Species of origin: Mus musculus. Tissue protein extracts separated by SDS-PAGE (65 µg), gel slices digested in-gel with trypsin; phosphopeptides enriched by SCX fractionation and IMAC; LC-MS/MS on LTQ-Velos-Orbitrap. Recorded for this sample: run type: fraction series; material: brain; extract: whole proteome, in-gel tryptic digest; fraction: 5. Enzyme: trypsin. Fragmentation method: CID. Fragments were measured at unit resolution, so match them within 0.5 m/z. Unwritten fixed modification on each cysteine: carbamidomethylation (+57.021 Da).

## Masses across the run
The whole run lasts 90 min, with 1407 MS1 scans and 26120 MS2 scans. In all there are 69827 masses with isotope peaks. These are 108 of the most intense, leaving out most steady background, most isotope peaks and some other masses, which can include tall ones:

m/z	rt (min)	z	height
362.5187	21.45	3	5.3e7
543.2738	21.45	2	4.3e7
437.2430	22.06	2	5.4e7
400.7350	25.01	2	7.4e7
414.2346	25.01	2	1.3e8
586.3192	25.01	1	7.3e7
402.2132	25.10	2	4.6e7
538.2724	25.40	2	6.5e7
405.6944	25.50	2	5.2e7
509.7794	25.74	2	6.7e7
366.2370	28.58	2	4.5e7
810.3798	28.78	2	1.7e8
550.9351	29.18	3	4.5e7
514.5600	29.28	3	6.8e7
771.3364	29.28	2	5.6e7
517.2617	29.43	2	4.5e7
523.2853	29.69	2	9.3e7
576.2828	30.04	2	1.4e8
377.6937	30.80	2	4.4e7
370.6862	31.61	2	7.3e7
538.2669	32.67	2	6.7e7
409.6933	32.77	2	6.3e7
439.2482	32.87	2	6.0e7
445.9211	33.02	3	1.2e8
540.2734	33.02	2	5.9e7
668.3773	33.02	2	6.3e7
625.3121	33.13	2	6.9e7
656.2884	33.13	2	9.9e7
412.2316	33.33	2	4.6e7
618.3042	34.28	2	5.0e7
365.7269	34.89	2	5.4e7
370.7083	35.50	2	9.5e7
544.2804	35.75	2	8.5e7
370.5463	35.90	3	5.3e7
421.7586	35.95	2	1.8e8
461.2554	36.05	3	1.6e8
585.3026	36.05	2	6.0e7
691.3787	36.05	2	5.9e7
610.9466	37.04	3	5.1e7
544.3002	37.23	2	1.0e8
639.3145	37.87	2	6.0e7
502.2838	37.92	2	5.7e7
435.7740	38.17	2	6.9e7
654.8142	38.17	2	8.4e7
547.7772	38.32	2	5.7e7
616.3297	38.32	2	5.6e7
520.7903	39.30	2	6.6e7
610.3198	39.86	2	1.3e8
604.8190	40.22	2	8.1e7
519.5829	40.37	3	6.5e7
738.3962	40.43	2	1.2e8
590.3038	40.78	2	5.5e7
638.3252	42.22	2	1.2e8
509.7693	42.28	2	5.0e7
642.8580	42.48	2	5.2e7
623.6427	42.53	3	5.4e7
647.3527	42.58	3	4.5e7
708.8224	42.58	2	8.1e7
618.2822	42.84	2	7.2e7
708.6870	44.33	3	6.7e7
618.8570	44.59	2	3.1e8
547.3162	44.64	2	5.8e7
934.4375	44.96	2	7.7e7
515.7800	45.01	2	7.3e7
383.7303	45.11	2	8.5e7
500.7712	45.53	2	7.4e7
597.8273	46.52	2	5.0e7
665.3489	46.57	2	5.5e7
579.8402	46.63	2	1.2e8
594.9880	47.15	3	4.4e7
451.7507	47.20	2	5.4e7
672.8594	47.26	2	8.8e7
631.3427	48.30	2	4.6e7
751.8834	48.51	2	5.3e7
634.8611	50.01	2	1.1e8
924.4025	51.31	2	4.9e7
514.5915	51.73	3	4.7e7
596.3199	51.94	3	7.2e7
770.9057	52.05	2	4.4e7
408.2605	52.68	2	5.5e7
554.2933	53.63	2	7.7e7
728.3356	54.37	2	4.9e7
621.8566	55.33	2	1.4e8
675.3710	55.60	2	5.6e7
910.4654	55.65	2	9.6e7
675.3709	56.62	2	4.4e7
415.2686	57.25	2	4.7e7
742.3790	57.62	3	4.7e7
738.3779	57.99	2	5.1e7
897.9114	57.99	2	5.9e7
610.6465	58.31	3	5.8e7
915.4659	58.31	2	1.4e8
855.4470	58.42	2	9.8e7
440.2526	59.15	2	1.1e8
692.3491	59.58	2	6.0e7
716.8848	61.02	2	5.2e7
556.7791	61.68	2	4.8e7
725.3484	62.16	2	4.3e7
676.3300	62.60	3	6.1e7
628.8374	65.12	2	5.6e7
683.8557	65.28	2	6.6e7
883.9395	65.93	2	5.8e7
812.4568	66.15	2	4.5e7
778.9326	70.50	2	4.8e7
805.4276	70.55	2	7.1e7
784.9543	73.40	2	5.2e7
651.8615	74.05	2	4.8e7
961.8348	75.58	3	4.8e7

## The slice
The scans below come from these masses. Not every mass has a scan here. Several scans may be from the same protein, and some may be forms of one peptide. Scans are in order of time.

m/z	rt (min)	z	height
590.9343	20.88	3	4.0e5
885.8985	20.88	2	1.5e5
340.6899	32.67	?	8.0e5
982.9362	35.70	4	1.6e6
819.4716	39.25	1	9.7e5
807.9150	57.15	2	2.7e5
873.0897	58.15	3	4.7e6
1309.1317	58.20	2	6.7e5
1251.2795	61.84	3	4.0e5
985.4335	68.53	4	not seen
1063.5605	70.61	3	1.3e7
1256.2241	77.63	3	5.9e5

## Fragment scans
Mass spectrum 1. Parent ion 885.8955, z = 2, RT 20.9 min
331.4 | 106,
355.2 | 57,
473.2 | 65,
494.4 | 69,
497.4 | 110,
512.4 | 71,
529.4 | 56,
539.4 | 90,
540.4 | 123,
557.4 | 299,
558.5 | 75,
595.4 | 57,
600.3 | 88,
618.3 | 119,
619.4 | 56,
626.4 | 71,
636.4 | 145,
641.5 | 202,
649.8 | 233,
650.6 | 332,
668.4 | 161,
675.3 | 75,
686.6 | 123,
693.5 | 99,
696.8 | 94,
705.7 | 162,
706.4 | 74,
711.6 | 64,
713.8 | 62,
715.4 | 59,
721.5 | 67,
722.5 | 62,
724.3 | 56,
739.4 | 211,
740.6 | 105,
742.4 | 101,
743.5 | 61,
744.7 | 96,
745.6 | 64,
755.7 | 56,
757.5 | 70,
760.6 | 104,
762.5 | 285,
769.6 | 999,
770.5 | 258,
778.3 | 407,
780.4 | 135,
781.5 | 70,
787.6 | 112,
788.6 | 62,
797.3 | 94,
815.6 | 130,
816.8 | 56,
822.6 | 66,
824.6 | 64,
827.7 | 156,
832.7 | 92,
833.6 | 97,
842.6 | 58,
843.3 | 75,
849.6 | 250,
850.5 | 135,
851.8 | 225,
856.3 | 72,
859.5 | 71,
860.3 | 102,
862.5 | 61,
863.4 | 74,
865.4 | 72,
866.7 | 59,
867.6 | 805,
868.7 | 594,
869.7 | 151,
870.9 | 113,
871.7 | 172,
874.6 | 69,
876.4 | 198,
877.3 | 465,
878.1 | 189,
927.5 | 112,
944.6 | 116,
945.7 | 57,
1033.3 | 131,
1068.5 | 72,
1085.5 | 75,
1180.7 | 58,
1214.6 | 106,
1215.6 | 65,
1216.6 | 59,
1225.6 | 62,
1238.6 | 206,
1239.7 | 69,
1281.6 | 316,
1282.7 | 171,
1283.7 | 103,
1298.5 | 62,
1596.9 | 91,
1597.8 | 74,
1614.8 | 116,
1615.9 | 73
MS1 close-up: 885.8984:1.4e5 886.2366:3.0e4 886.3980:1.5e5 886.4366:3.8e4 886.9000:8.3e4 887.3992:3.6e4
Annotated peaks: 331.4 -> y2 +RR | 557.4 -> y4 +PE | 686.6 -> y5 +E | 815.6 -> y6 +E | 944.6 -> y7 +E | 1298.5 -> y10 +PQE | 649.8 -> y10^2 | 713.8 -> y11^2 +Q | 778.3 -> y12^2 +Q | 842.6 -> y13^2 +E | 473.2 -> b4 | 1085.5 -> b9 | 1214.6 -> b10 +E | 539.4 -> y4-H2O | 668.4 -> y5-H2O | 797.3 -> y6-H2O | 1281.6 -> y10-NH3 | 1068.5 -> b9-NH3 | 877.3 -> precursor-H2O^2 | 558.5 -> y4+i | 945.7 -> y7+i | 1215.6 -> b10+i | 1282.7 -> y10-NH3+i
First choice: SEQQPQEEEEPERR
Confidence: very strong, 99%
Protein: RalA-binding protein 1 (Ralbp1, Q62172)

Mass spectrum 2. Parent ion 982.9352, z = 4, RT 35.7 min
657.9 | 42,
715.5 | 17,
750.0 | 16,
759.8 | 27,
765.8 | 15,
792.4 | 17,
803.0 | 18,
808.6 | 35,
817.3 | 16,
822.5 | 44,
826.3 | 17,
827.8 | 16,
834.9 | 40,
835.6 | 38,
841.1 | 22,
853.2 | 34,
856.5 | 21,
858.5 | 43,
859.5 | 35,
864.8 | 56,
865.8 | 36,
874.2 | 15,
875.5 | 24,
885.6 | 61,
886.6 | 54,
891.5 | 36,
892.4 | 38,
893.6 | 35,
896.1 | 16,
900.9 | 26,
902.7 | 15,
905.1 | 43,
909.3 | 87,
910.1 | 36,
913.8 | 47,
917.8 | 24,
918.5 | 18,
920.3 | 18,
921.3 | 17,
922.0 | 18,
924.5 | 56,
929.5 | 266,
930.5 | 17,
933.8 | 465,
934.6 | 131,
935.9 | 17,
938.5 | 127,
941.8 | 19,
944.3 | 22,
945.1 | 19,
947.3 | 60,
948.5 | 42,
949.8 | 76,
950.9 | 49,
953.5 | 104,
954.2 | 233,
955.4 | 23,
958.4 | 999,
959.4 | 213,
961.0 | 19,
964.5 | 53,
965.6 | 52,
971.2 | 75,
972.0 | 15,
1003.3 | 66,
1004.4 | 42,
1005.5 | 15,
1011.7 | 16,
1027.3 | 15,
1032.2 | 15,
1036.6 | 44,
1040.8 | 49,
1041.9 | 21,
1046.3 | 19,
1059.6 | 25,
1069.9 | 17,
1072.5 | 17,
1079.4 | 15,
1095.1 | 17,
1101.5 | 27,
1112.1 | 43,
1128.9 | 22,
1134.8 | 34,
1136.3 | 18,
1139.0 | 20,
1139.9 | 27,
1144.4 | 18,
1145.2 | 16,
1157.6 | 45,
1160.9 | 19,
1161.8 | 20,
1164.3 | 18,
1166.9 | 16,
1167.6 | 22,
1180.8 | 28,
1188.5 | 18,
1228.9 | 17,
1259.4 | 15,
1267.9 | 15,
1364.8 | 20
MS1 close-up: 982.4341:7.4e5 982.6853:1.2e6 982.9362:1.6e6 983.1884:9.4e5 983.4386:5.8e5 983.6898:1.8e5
Annotated peaks: -
First choice: not identified

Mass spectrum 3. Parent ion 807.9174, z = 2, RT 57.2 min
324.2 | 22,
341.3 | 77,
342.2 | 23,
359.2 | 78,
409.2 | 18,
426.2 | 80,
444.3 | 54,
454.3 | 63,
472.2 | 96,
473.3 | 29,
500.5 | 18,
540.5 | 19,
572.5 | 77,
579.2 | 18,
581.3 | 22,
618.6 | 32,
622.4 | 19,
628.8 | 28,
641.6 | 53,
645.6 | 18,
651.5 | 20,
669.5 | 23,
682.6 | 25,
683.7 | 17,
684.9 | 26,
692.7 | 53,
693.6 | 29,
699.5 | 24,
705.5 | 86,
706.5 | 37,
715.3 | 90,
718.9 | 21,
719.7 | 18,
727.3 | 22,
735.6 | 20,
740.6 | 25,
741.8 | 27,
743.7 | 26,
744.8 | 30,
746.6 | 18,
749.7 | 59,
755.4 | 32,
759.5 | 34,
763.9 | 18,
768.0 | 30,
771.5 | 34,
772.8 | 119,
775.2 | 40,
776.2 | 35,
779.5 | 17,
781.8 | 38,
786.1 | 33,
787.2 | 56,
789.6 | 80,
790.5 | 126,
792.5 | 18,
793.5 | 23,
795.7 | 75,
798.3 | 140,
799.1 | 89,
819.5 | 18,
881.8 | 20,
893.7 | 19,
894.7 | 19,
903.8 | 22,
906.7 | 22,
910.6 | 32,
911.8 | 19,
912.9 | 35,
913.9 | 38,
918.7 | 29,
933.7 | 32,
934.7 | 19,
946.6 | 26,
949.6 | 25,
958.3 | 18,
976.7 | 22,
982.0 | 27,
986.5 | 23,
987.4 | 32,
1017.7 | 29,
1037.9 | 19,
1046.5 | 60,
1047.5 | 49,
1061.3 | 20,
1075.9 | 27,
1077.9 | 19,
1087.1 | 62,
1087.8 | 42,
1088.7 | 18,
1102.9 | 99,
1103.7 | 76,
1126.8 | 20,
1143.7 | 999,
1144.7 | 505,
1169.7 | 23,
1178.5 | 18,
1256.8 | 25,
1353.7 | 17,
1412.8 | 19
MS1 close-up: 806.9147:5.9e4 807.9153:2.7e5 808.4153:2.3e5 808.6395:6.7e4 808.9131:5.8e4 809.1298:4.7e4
Annotated peaks: 705.5 -> y7 | 1046.5 -> y10 +LEV | 1143.7 -> y11 +P | 1256.8 -> y12 +I | 359.2 -> b3 +END | 472.2 -> b4 +I | 910.6 -> b8 | 1169.7 -> b11 +STA | 454.3 -> b4-H2O | 793.5 -> b7-H2O | 444.3 -> a4 | 473.3 -> b4+i | 706.5 -> y7+i | 1047.5 -> y10+i | 1144.7 -> y11+i
First choice: ENDIPLEVSTAELGK
Confidence: very strong, 99%
Protein: FYVE, RhoGEF and PH domain-containing protein 4 (Fgd4, Q91ZT5)

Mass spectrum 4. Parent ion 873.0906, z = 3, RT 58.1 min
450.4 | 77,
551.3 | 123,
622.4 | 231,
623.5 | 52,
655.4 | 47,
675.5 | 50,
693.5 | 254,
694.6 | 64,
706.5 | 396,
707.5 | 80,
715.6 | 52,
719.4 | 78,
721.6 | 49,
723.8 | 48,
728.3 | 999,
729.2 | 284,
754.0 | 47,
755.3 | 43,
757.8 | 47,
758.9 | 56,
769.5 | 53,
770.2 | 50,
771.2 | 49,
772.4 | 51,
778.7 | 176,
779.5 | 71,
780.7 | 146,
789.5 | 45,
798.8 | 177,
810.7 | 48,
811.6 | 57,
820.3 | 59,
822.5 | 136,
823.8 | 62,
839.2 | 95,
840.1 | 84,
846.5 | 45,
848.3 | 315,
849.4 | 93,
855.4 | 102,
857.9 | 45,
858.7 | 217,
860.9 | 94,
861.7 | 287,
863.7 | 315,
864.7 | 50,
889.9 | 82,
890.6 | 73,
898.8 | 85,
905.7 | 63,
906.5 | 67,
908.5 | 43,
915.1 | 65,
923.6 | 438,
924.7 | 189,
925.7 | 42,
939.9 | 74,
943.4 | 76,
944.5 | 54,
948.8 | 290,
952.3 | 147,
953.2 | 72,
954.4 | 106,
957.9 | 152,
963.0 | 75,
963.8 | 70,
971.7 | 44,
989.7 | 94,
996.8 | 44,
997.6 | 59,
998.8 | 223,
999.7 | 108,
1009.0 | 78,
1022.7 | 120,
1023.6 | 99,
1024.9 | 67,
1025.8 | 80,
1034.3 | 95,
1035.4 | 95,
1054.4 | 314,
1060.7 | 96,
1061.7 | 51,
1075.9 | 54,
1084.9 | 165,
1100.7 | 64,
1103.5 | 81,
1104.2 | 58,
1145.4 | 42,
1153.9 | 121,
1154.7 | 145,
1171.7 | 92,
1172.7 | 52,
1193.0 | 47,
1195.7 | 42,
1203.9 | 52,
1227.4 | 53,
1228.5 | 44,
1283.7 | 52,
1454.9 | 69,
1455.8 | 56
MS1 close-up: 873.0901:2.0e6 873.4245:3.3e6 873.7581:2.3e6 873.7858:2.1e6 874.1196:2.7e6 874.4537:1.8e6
Annotated peaks: 450.4 -> y4 | 551.3 -> y5 +T | 622.4 -> y6 +A | 693.5 -> y7 +A | 822.5 -> y8 +E | 923.6 -> y9 +T | 1022.7 -> y10 +V | 952.3 -> y18^2 | 997.6 -> b9 | 798.8 -> b14^2 | 848.3 -> b15^2 +V | 898.8 -> b16^2 +T | 998.8 -> b18^2 +EA | 1034.3 -> b19^2 +A | 1084.9 -> b20^2 +T | 675.5 -> y7-H2O | 906.5 -> y9-NH3 | 839.2 -> b15-H2O^2 | 989.7 -> b18-H2O^2 | 623.5 -> y6+i | 694.6 -> y7+i | 924.7 -> y9+i | 1023.6 -> y10+i
First choice: EVEDELGPKPQLEMVTEAATDTSK
Confidence: very strong, 99%
Protein: Lon protease homolog, mitochondrial (Lonp1, Q8CGK3)

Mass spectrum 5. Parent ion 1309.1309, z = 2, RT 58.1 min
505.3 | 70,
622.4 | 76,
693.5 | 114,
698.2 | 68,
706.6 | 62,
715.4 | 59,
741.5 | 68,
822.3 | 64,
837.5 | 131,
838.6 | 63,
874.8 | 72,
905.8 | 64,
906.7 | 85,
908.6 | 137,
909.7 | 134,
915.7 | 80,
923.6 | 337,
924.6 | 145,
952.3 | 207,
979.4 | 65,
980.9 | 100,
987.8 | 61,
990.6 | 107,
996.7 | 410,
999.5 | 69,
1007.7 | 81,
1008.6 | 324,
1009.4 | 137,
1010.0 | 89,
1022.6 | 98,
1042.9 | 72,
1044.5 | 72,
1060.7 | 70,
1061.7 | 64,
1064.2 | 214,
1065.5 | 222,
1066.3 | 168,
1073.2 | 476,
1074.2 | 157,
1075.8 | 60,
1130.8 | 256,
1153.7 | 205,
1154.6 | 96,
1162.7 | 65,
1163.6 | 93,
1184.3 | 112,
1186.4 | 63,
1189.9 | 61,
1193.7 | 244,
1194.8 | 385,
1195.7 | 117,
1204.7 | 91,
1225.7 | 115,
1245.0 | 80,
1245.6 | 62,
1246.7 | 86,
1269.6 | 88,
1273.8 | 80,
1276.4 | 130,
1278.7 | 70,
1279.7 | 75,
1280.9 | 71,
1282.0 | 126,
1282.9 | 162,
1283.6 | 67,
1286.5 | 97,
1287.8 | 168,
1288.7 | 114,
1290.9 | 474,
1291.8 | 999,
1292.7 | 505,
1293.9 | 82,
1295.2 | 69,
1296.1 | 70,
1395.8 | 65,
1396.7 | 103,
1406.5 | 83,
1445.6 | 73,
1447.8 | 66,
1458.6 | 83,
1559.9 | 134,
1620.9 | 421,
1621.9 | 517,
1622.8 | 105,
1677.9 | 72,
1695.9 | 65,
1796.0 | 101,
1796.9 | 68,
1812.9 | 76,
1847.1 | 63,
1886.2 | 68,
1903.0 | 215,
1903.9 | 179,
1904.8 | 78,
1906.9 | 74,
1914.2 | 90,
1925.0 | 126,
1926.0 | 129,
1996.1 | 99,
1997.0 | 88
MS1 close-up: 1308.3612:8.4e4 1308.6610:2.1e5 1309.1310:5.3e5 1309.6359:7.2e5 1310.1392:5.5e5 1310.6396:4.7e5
The same neutral mass as scan 4, at another charge and at about the same time. The peaks in common include that scan's y6, y7, y8, y9, y10 and y18^2.
Annotated peaks: 622.4 -> y6 | 693.5 -> y7 +A | 822.3 -> y8 +E | 923.6 -> y9 +T | 1022.6 -> y10 +V | 1153.7 -> y11 +M | 1282.9 -> y12 +E | 1395.8 -> y13 +L | 1620.9 -> y15 +PQ | 1903.0 -> y18 +GPK | 952.3 -> y18^2 | 1008.6 -> y19^2 +L | 1073.2 -> y20^2 +E | 1130.8 -> y21^2 +D | 1245.0 -> y23^2 +VE | 715.4 -> b6 | 1796.0 -> b16 | 1925.0 -> b17 +E | 1996.1 -> b18 +A | 1204.7 -> b11-H2O | 1447.8 -> b13-NH3 | 1677.9 -> b15-NH3 | 1906.9 -> b17-H2O | 924.6 -> y9+i | 1154.6 -> y11+i | 1621.9 -> y15+i | 1796.9 -> b16+i | 1903.9 -> y18+i | 1926.0 -> b17+i | 1997.0 -> b18+i
First choice: EVEDELGPKPQLEMVTEAATDTSK
Confidence: very strong, 99%
Protein: Lon protease homolog, mitochondrial (Lonp1, Q8CGK3)

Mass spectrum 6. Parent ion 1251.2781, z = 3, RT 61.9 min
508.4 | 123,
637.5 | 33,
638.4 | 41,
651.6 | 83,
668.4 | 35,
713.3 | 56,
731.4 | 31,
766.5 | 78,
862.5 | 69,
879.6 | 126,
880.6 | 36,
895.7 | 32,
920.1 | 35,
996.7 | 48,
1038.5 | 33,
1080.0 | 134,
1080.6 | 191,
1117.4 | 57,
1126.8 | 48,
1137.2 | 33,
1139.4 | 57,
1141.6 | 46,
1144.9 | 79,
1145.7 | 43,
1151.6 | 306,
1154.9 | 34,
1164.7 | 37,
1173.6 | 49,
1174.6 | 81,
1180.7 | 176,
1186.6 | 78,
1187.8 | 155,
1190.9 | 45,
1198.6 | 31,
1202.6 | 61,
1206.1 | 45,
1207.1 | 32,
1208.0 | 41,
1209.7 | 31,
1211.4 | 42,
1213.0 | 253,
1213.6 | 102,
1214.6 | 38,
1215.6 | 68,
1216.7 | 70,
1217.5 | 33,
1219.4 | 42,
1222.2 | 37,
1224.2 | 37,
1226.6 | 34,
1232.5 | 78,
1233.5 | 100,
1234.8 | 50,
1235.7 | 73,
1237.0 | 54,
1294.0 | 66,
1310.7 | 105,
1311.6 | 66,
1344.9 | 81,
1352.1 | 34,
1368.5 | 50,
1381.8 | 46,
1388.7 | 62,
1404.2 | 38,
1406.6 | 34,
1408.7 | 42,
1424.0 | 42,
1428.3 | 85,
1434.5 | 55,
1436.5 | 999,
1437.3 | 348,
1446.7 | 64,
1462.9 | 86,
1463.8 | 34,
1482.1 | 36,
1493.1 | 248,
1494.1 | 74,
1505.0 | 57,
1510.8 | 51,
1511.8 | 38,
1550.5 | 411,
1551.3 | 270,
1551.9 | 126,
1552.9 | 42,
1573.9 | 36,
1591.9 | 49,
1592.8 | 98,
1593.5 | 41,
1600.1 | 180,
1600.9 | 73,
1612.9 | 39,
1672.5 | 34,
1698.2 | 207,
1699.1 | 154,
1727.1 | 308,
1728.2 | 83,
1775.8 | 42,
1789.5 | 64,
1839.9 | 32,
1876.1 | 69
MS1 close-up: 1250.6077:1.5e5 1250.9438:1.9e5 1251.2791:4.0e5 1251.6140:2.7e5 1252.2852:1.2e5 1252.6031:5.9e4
Annotated peaks: -
First choice: unknown

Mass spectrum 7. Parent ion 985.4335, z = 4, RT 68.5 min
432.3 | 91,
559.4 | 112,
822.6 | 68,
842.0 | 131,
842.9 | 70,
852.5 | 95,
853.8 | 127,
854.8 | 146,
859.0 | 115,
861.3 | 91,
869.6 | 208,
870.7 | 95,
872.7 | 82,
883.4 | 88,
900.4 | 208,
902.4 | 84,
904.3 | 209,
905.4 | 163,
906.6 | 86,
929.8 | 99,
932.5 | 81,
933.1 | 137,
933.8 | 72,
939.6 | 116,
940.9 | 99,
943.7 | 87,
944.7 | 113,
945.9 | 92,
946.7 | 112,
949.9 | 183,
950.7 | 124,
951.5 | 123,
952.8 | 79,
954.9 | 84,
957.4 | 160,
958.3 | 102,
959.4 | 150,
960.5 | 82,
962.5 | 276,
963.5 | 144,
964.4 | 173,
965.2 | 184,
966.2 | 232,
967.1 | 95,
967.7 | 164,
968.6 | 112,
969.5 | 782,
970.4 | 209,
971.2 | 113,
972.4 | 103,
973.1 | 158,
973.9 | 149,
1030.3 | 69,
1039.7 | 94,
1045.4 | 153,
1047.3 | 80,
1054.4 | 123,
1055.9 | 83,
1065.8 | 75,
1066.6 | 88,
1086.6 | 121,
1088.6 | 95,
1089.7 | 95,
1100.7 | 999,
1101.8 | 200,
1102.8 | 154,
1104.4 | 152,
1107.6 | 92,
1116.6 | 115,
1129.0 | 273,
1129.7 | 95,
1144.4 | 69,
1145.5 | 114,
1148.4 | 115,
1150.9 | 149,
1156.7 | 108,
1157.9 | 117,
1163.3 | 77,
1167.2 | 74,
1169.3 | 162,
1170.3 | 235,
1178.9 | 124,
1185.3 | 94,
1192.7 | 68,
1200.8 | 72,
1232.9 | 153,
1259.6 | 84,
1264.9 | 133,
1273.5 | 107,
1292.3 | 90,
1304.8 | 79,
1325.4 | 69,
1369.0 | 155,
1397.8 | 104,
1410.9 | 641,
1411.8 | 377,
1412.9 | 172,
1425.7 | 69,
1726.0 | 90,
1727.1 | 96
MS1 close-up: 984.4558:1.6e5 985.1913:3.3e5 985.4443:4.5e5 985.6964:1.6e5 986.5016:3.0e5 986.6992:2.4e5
Annotated peaks: 432.3 -> y4 | 973.1 -> y17^2 | 1054.4 -> y18^2 +Y | 1397.8 -> y24^2 | 1045.4 -> b9 | 1144.4 -> b10 +V | 1273.5 -> b11 +E | 1116.6 -> b19^2 | 1304.8 -> b23^2 | 1425.7 -> b25^2 +Q(deam)I
First choice: RDDNNESDVVESLDEIYHTGTFAQ(deam)IHEM(ox)QDLGDK at M+1
Confidence: strong, 85%
Not ruled out: another sequence or form (very weak, 15%)
Protein: Lon protease homolog, mitochondrial (Lonp1, Q8CGK3)

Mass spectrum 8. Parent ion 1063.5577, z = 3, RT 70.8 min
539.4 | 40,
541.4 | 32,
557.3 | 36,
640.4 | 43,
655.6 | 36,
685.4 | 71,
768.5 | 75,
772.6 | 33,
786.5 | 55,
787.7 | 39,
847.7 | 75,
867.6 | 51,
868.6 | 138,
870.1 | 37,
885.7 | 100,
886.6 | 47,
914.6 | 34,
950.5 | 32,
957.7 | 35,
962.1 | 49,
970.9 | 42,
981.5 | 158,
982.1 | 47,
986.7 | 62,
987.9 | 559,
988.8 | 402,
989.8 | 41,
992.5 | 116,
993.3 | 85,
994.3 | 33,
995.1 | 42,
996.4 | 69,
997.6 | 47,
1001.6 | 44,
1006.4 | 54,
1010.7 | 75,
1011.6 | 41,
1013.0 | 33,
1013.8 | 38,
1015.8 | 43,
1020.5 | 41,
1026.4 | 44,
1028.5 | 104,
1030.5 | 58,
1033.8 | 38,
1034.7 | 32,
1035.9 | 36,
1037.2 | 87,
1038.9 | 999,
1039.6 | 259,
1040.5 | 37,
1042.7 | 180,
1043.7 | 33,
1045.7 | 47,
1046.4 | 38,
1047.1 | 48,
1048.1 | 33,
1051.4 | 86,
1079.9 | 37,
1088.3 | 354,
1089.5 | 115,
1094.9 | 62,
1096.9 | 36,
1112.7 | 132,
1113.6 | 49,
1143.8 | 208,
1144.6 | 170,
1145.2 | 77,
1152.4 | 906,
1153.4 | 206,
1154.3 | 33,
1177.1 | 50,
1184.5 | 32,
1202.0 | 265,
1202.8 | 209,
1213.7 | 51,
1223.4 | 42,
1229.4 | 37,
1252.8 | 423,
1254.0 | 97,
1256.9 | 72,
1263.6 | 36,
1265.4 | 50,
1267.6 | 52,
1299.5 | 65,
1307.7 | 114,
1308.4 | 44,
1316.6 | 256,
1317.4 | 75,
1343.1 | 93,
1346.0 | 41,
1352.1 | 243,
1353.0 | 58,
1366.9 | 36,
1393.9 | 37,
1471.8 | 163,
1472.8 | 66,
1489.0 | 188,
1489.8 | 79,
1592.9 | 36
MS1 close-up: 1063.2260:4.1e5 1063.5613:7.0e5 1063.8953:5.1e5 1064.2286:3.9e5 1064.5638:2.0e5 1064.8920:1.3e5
Annotated peaks: 1038.9 -> y18^2 | 1088.3 -> y19^2 +V | 1152.4 -> y20^2 +Q | 1202.0 -> y21^2 +V | 1252.8 -> y22^2 +T | 1316.6 -> y23^2 +Q | 1352.1 -> y24^2 +A | 1489.0 -> y27^2 +SGE | 557.3 -> b6 | 685.4 -> b7 +Q | 786.5 -> b8 +T | 885.7 -> b9 +V | 1112.7 -> b11 +QV | 1213.7 -> b12 +T | 1143.8 -> y20-H2O^2 | 1307.7 -> y23-H2O^2 | 868.6 -> b9-NH3 | 1343.1 -> b25^2 or y24-H2O^2 | 886.6 -> b9+i
First choice: IVSGEAQTVQVTPEN(deam)LQDFVGKPVFTVER
Confidence: weak, 55%
Not ruled out: IVSGEAQTVQVTPENLQ(deam)DFVGKPVFTVER (very weak, 25%); another sequence or form (very weak, 20%)
Protein: Lon protease homolog, mitochondrial (Lonp1, Q8CGK3)

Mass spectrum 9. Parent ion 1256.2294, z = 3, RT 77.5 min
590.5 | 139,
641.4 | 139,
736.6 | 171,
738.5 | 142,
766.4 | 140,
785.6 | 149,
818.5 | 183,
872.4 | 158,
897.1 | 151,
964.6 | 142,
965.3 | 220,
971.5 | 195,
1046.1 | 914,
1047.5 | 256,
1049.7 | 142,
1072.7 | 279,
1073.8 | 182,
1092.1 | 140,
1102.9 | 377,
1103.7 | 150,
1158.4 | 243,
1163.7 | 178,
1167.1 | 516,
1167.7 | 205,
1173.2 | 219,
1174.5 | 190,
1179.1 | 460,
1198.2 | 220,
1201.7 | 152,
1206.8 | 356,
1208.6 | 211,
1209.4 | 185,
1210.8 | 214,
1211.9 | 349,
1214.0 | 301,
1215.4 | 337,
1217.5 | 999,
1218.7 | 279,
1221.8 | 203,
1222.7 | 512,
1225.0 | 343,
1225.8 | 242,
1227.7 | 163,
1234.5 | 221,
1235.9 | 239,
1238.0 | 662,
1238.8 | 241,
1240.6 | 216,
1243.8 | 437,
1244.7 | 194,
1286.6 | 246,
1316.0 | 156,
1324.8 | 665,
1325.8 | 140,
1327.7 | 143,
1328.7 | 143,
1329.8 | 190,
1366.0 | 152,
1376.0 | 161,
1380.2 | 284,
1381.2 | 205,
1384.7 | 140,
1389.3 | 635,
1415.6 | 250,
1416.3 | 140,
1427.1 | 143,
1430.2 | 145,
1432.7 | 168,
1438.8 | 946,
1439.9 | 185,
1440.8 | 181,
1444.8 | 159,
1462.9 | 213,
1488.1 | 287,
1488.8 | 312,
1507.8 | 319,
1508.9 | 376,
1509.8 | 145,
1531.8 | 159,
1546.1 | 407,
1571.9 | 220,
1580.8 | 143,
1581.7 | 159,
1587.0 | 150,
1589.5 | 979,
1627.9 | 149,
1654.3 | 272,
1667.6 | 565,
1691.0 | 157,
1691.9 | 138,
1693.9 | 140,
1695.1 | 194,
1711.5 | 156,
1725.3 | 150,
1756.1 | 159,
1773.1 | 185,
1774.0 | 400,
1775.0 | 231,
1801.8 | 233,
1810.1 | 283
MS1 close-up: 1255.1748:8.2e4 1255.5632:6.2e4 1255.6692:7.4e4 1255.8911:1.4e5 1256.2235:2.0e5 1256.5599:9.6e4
Annotated peaks: 1384.7 -> y12 | 1531.8 -> y13 +F | 964.6 -> y17^2 | 1046.1 -> y18^2 +Y | 1167.1 -> y20^2 +EI | 1225.0 -> y21^2 +D | 1324.8 -> y23^2 +SL | 1389.3 -> y24^2 +E | 1438.8 -> y25^2 +V | 1488.1 -> y26^2 +V | 1589.5 -> y28^2 +SD | 1179.1 -> y31^3 +NNE | 1432.7 -> b13 | 1667.6 -> b29^2 | 1810.1 -> b32^2 +LGD | 1102.9 -> y19^2 or y29^3 | 1217.5 -> y32^3 or b22-H2O^2 | 1415.6 -> b25^2 or b13-NH3 | 1546.1 -> y27^2 or b27^2
First choice: DDNNESDVVESLDEIYHTGTFAQIHEMQDLGDK at M+2
Confidence: weak, 50%
Not ruled out: DDNN(deam)ESDVVESLDEIYHTGTFAQIHEMQDLGDK at M+1 (very weak, 25%); DDN(deam)NESDVVESLDEIYHTGTFAQIHEMQDLGDK at M+1 (very weak, 20%)
Protein: Lon protease homolog, mitochondrial (Lonp1, Q8CGK3)

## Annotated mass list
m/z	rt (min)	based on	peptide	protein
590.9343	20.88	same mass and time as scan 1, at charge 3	SEQQPQEEEEPERR	Ralbp1
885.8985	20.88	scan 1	SEQQPQEEEEPERR	Ralbp1
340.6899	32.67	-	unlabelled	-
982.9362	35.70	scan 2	unlabelled	-
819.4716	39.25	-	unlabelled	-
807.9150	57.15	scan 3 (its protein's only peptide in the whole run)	ENDIPLEVSTAELGK	Fgd4 (rests on one peptide)
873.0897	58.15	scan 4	EVEDELGPKPQLEMVTEAATDTSK	Lonp1
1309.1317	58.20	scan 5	EVEDELGPKPQLEMVTEAATDTSK	Lonp1
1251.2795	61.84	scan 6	unlabelled	-
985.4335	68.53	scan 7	RDDNNESDVVESLDEIYHTGTFAQ(deam)IHEM(ox)QDLGDK at M+1	Lonp1
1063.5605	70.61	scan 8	IVSGEAQTVQVTPEN(deam)LQDFVGKPVFTVER (site uncertain)	Lonp1
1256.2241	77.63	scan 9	DDNNESDVVESLDEIYHTGTFAQIHEMQDLGDK at M+2 (uncertain)	Lonp1

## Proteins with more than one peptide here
- Scans 4, 5, 7, 8 and 9: 4 peptides of Lon protease homolog, mitochondrial (Lonp1, Q8CGK3). These scans cover residues 158-191, 234-257 and 716-744 of its 949 residues.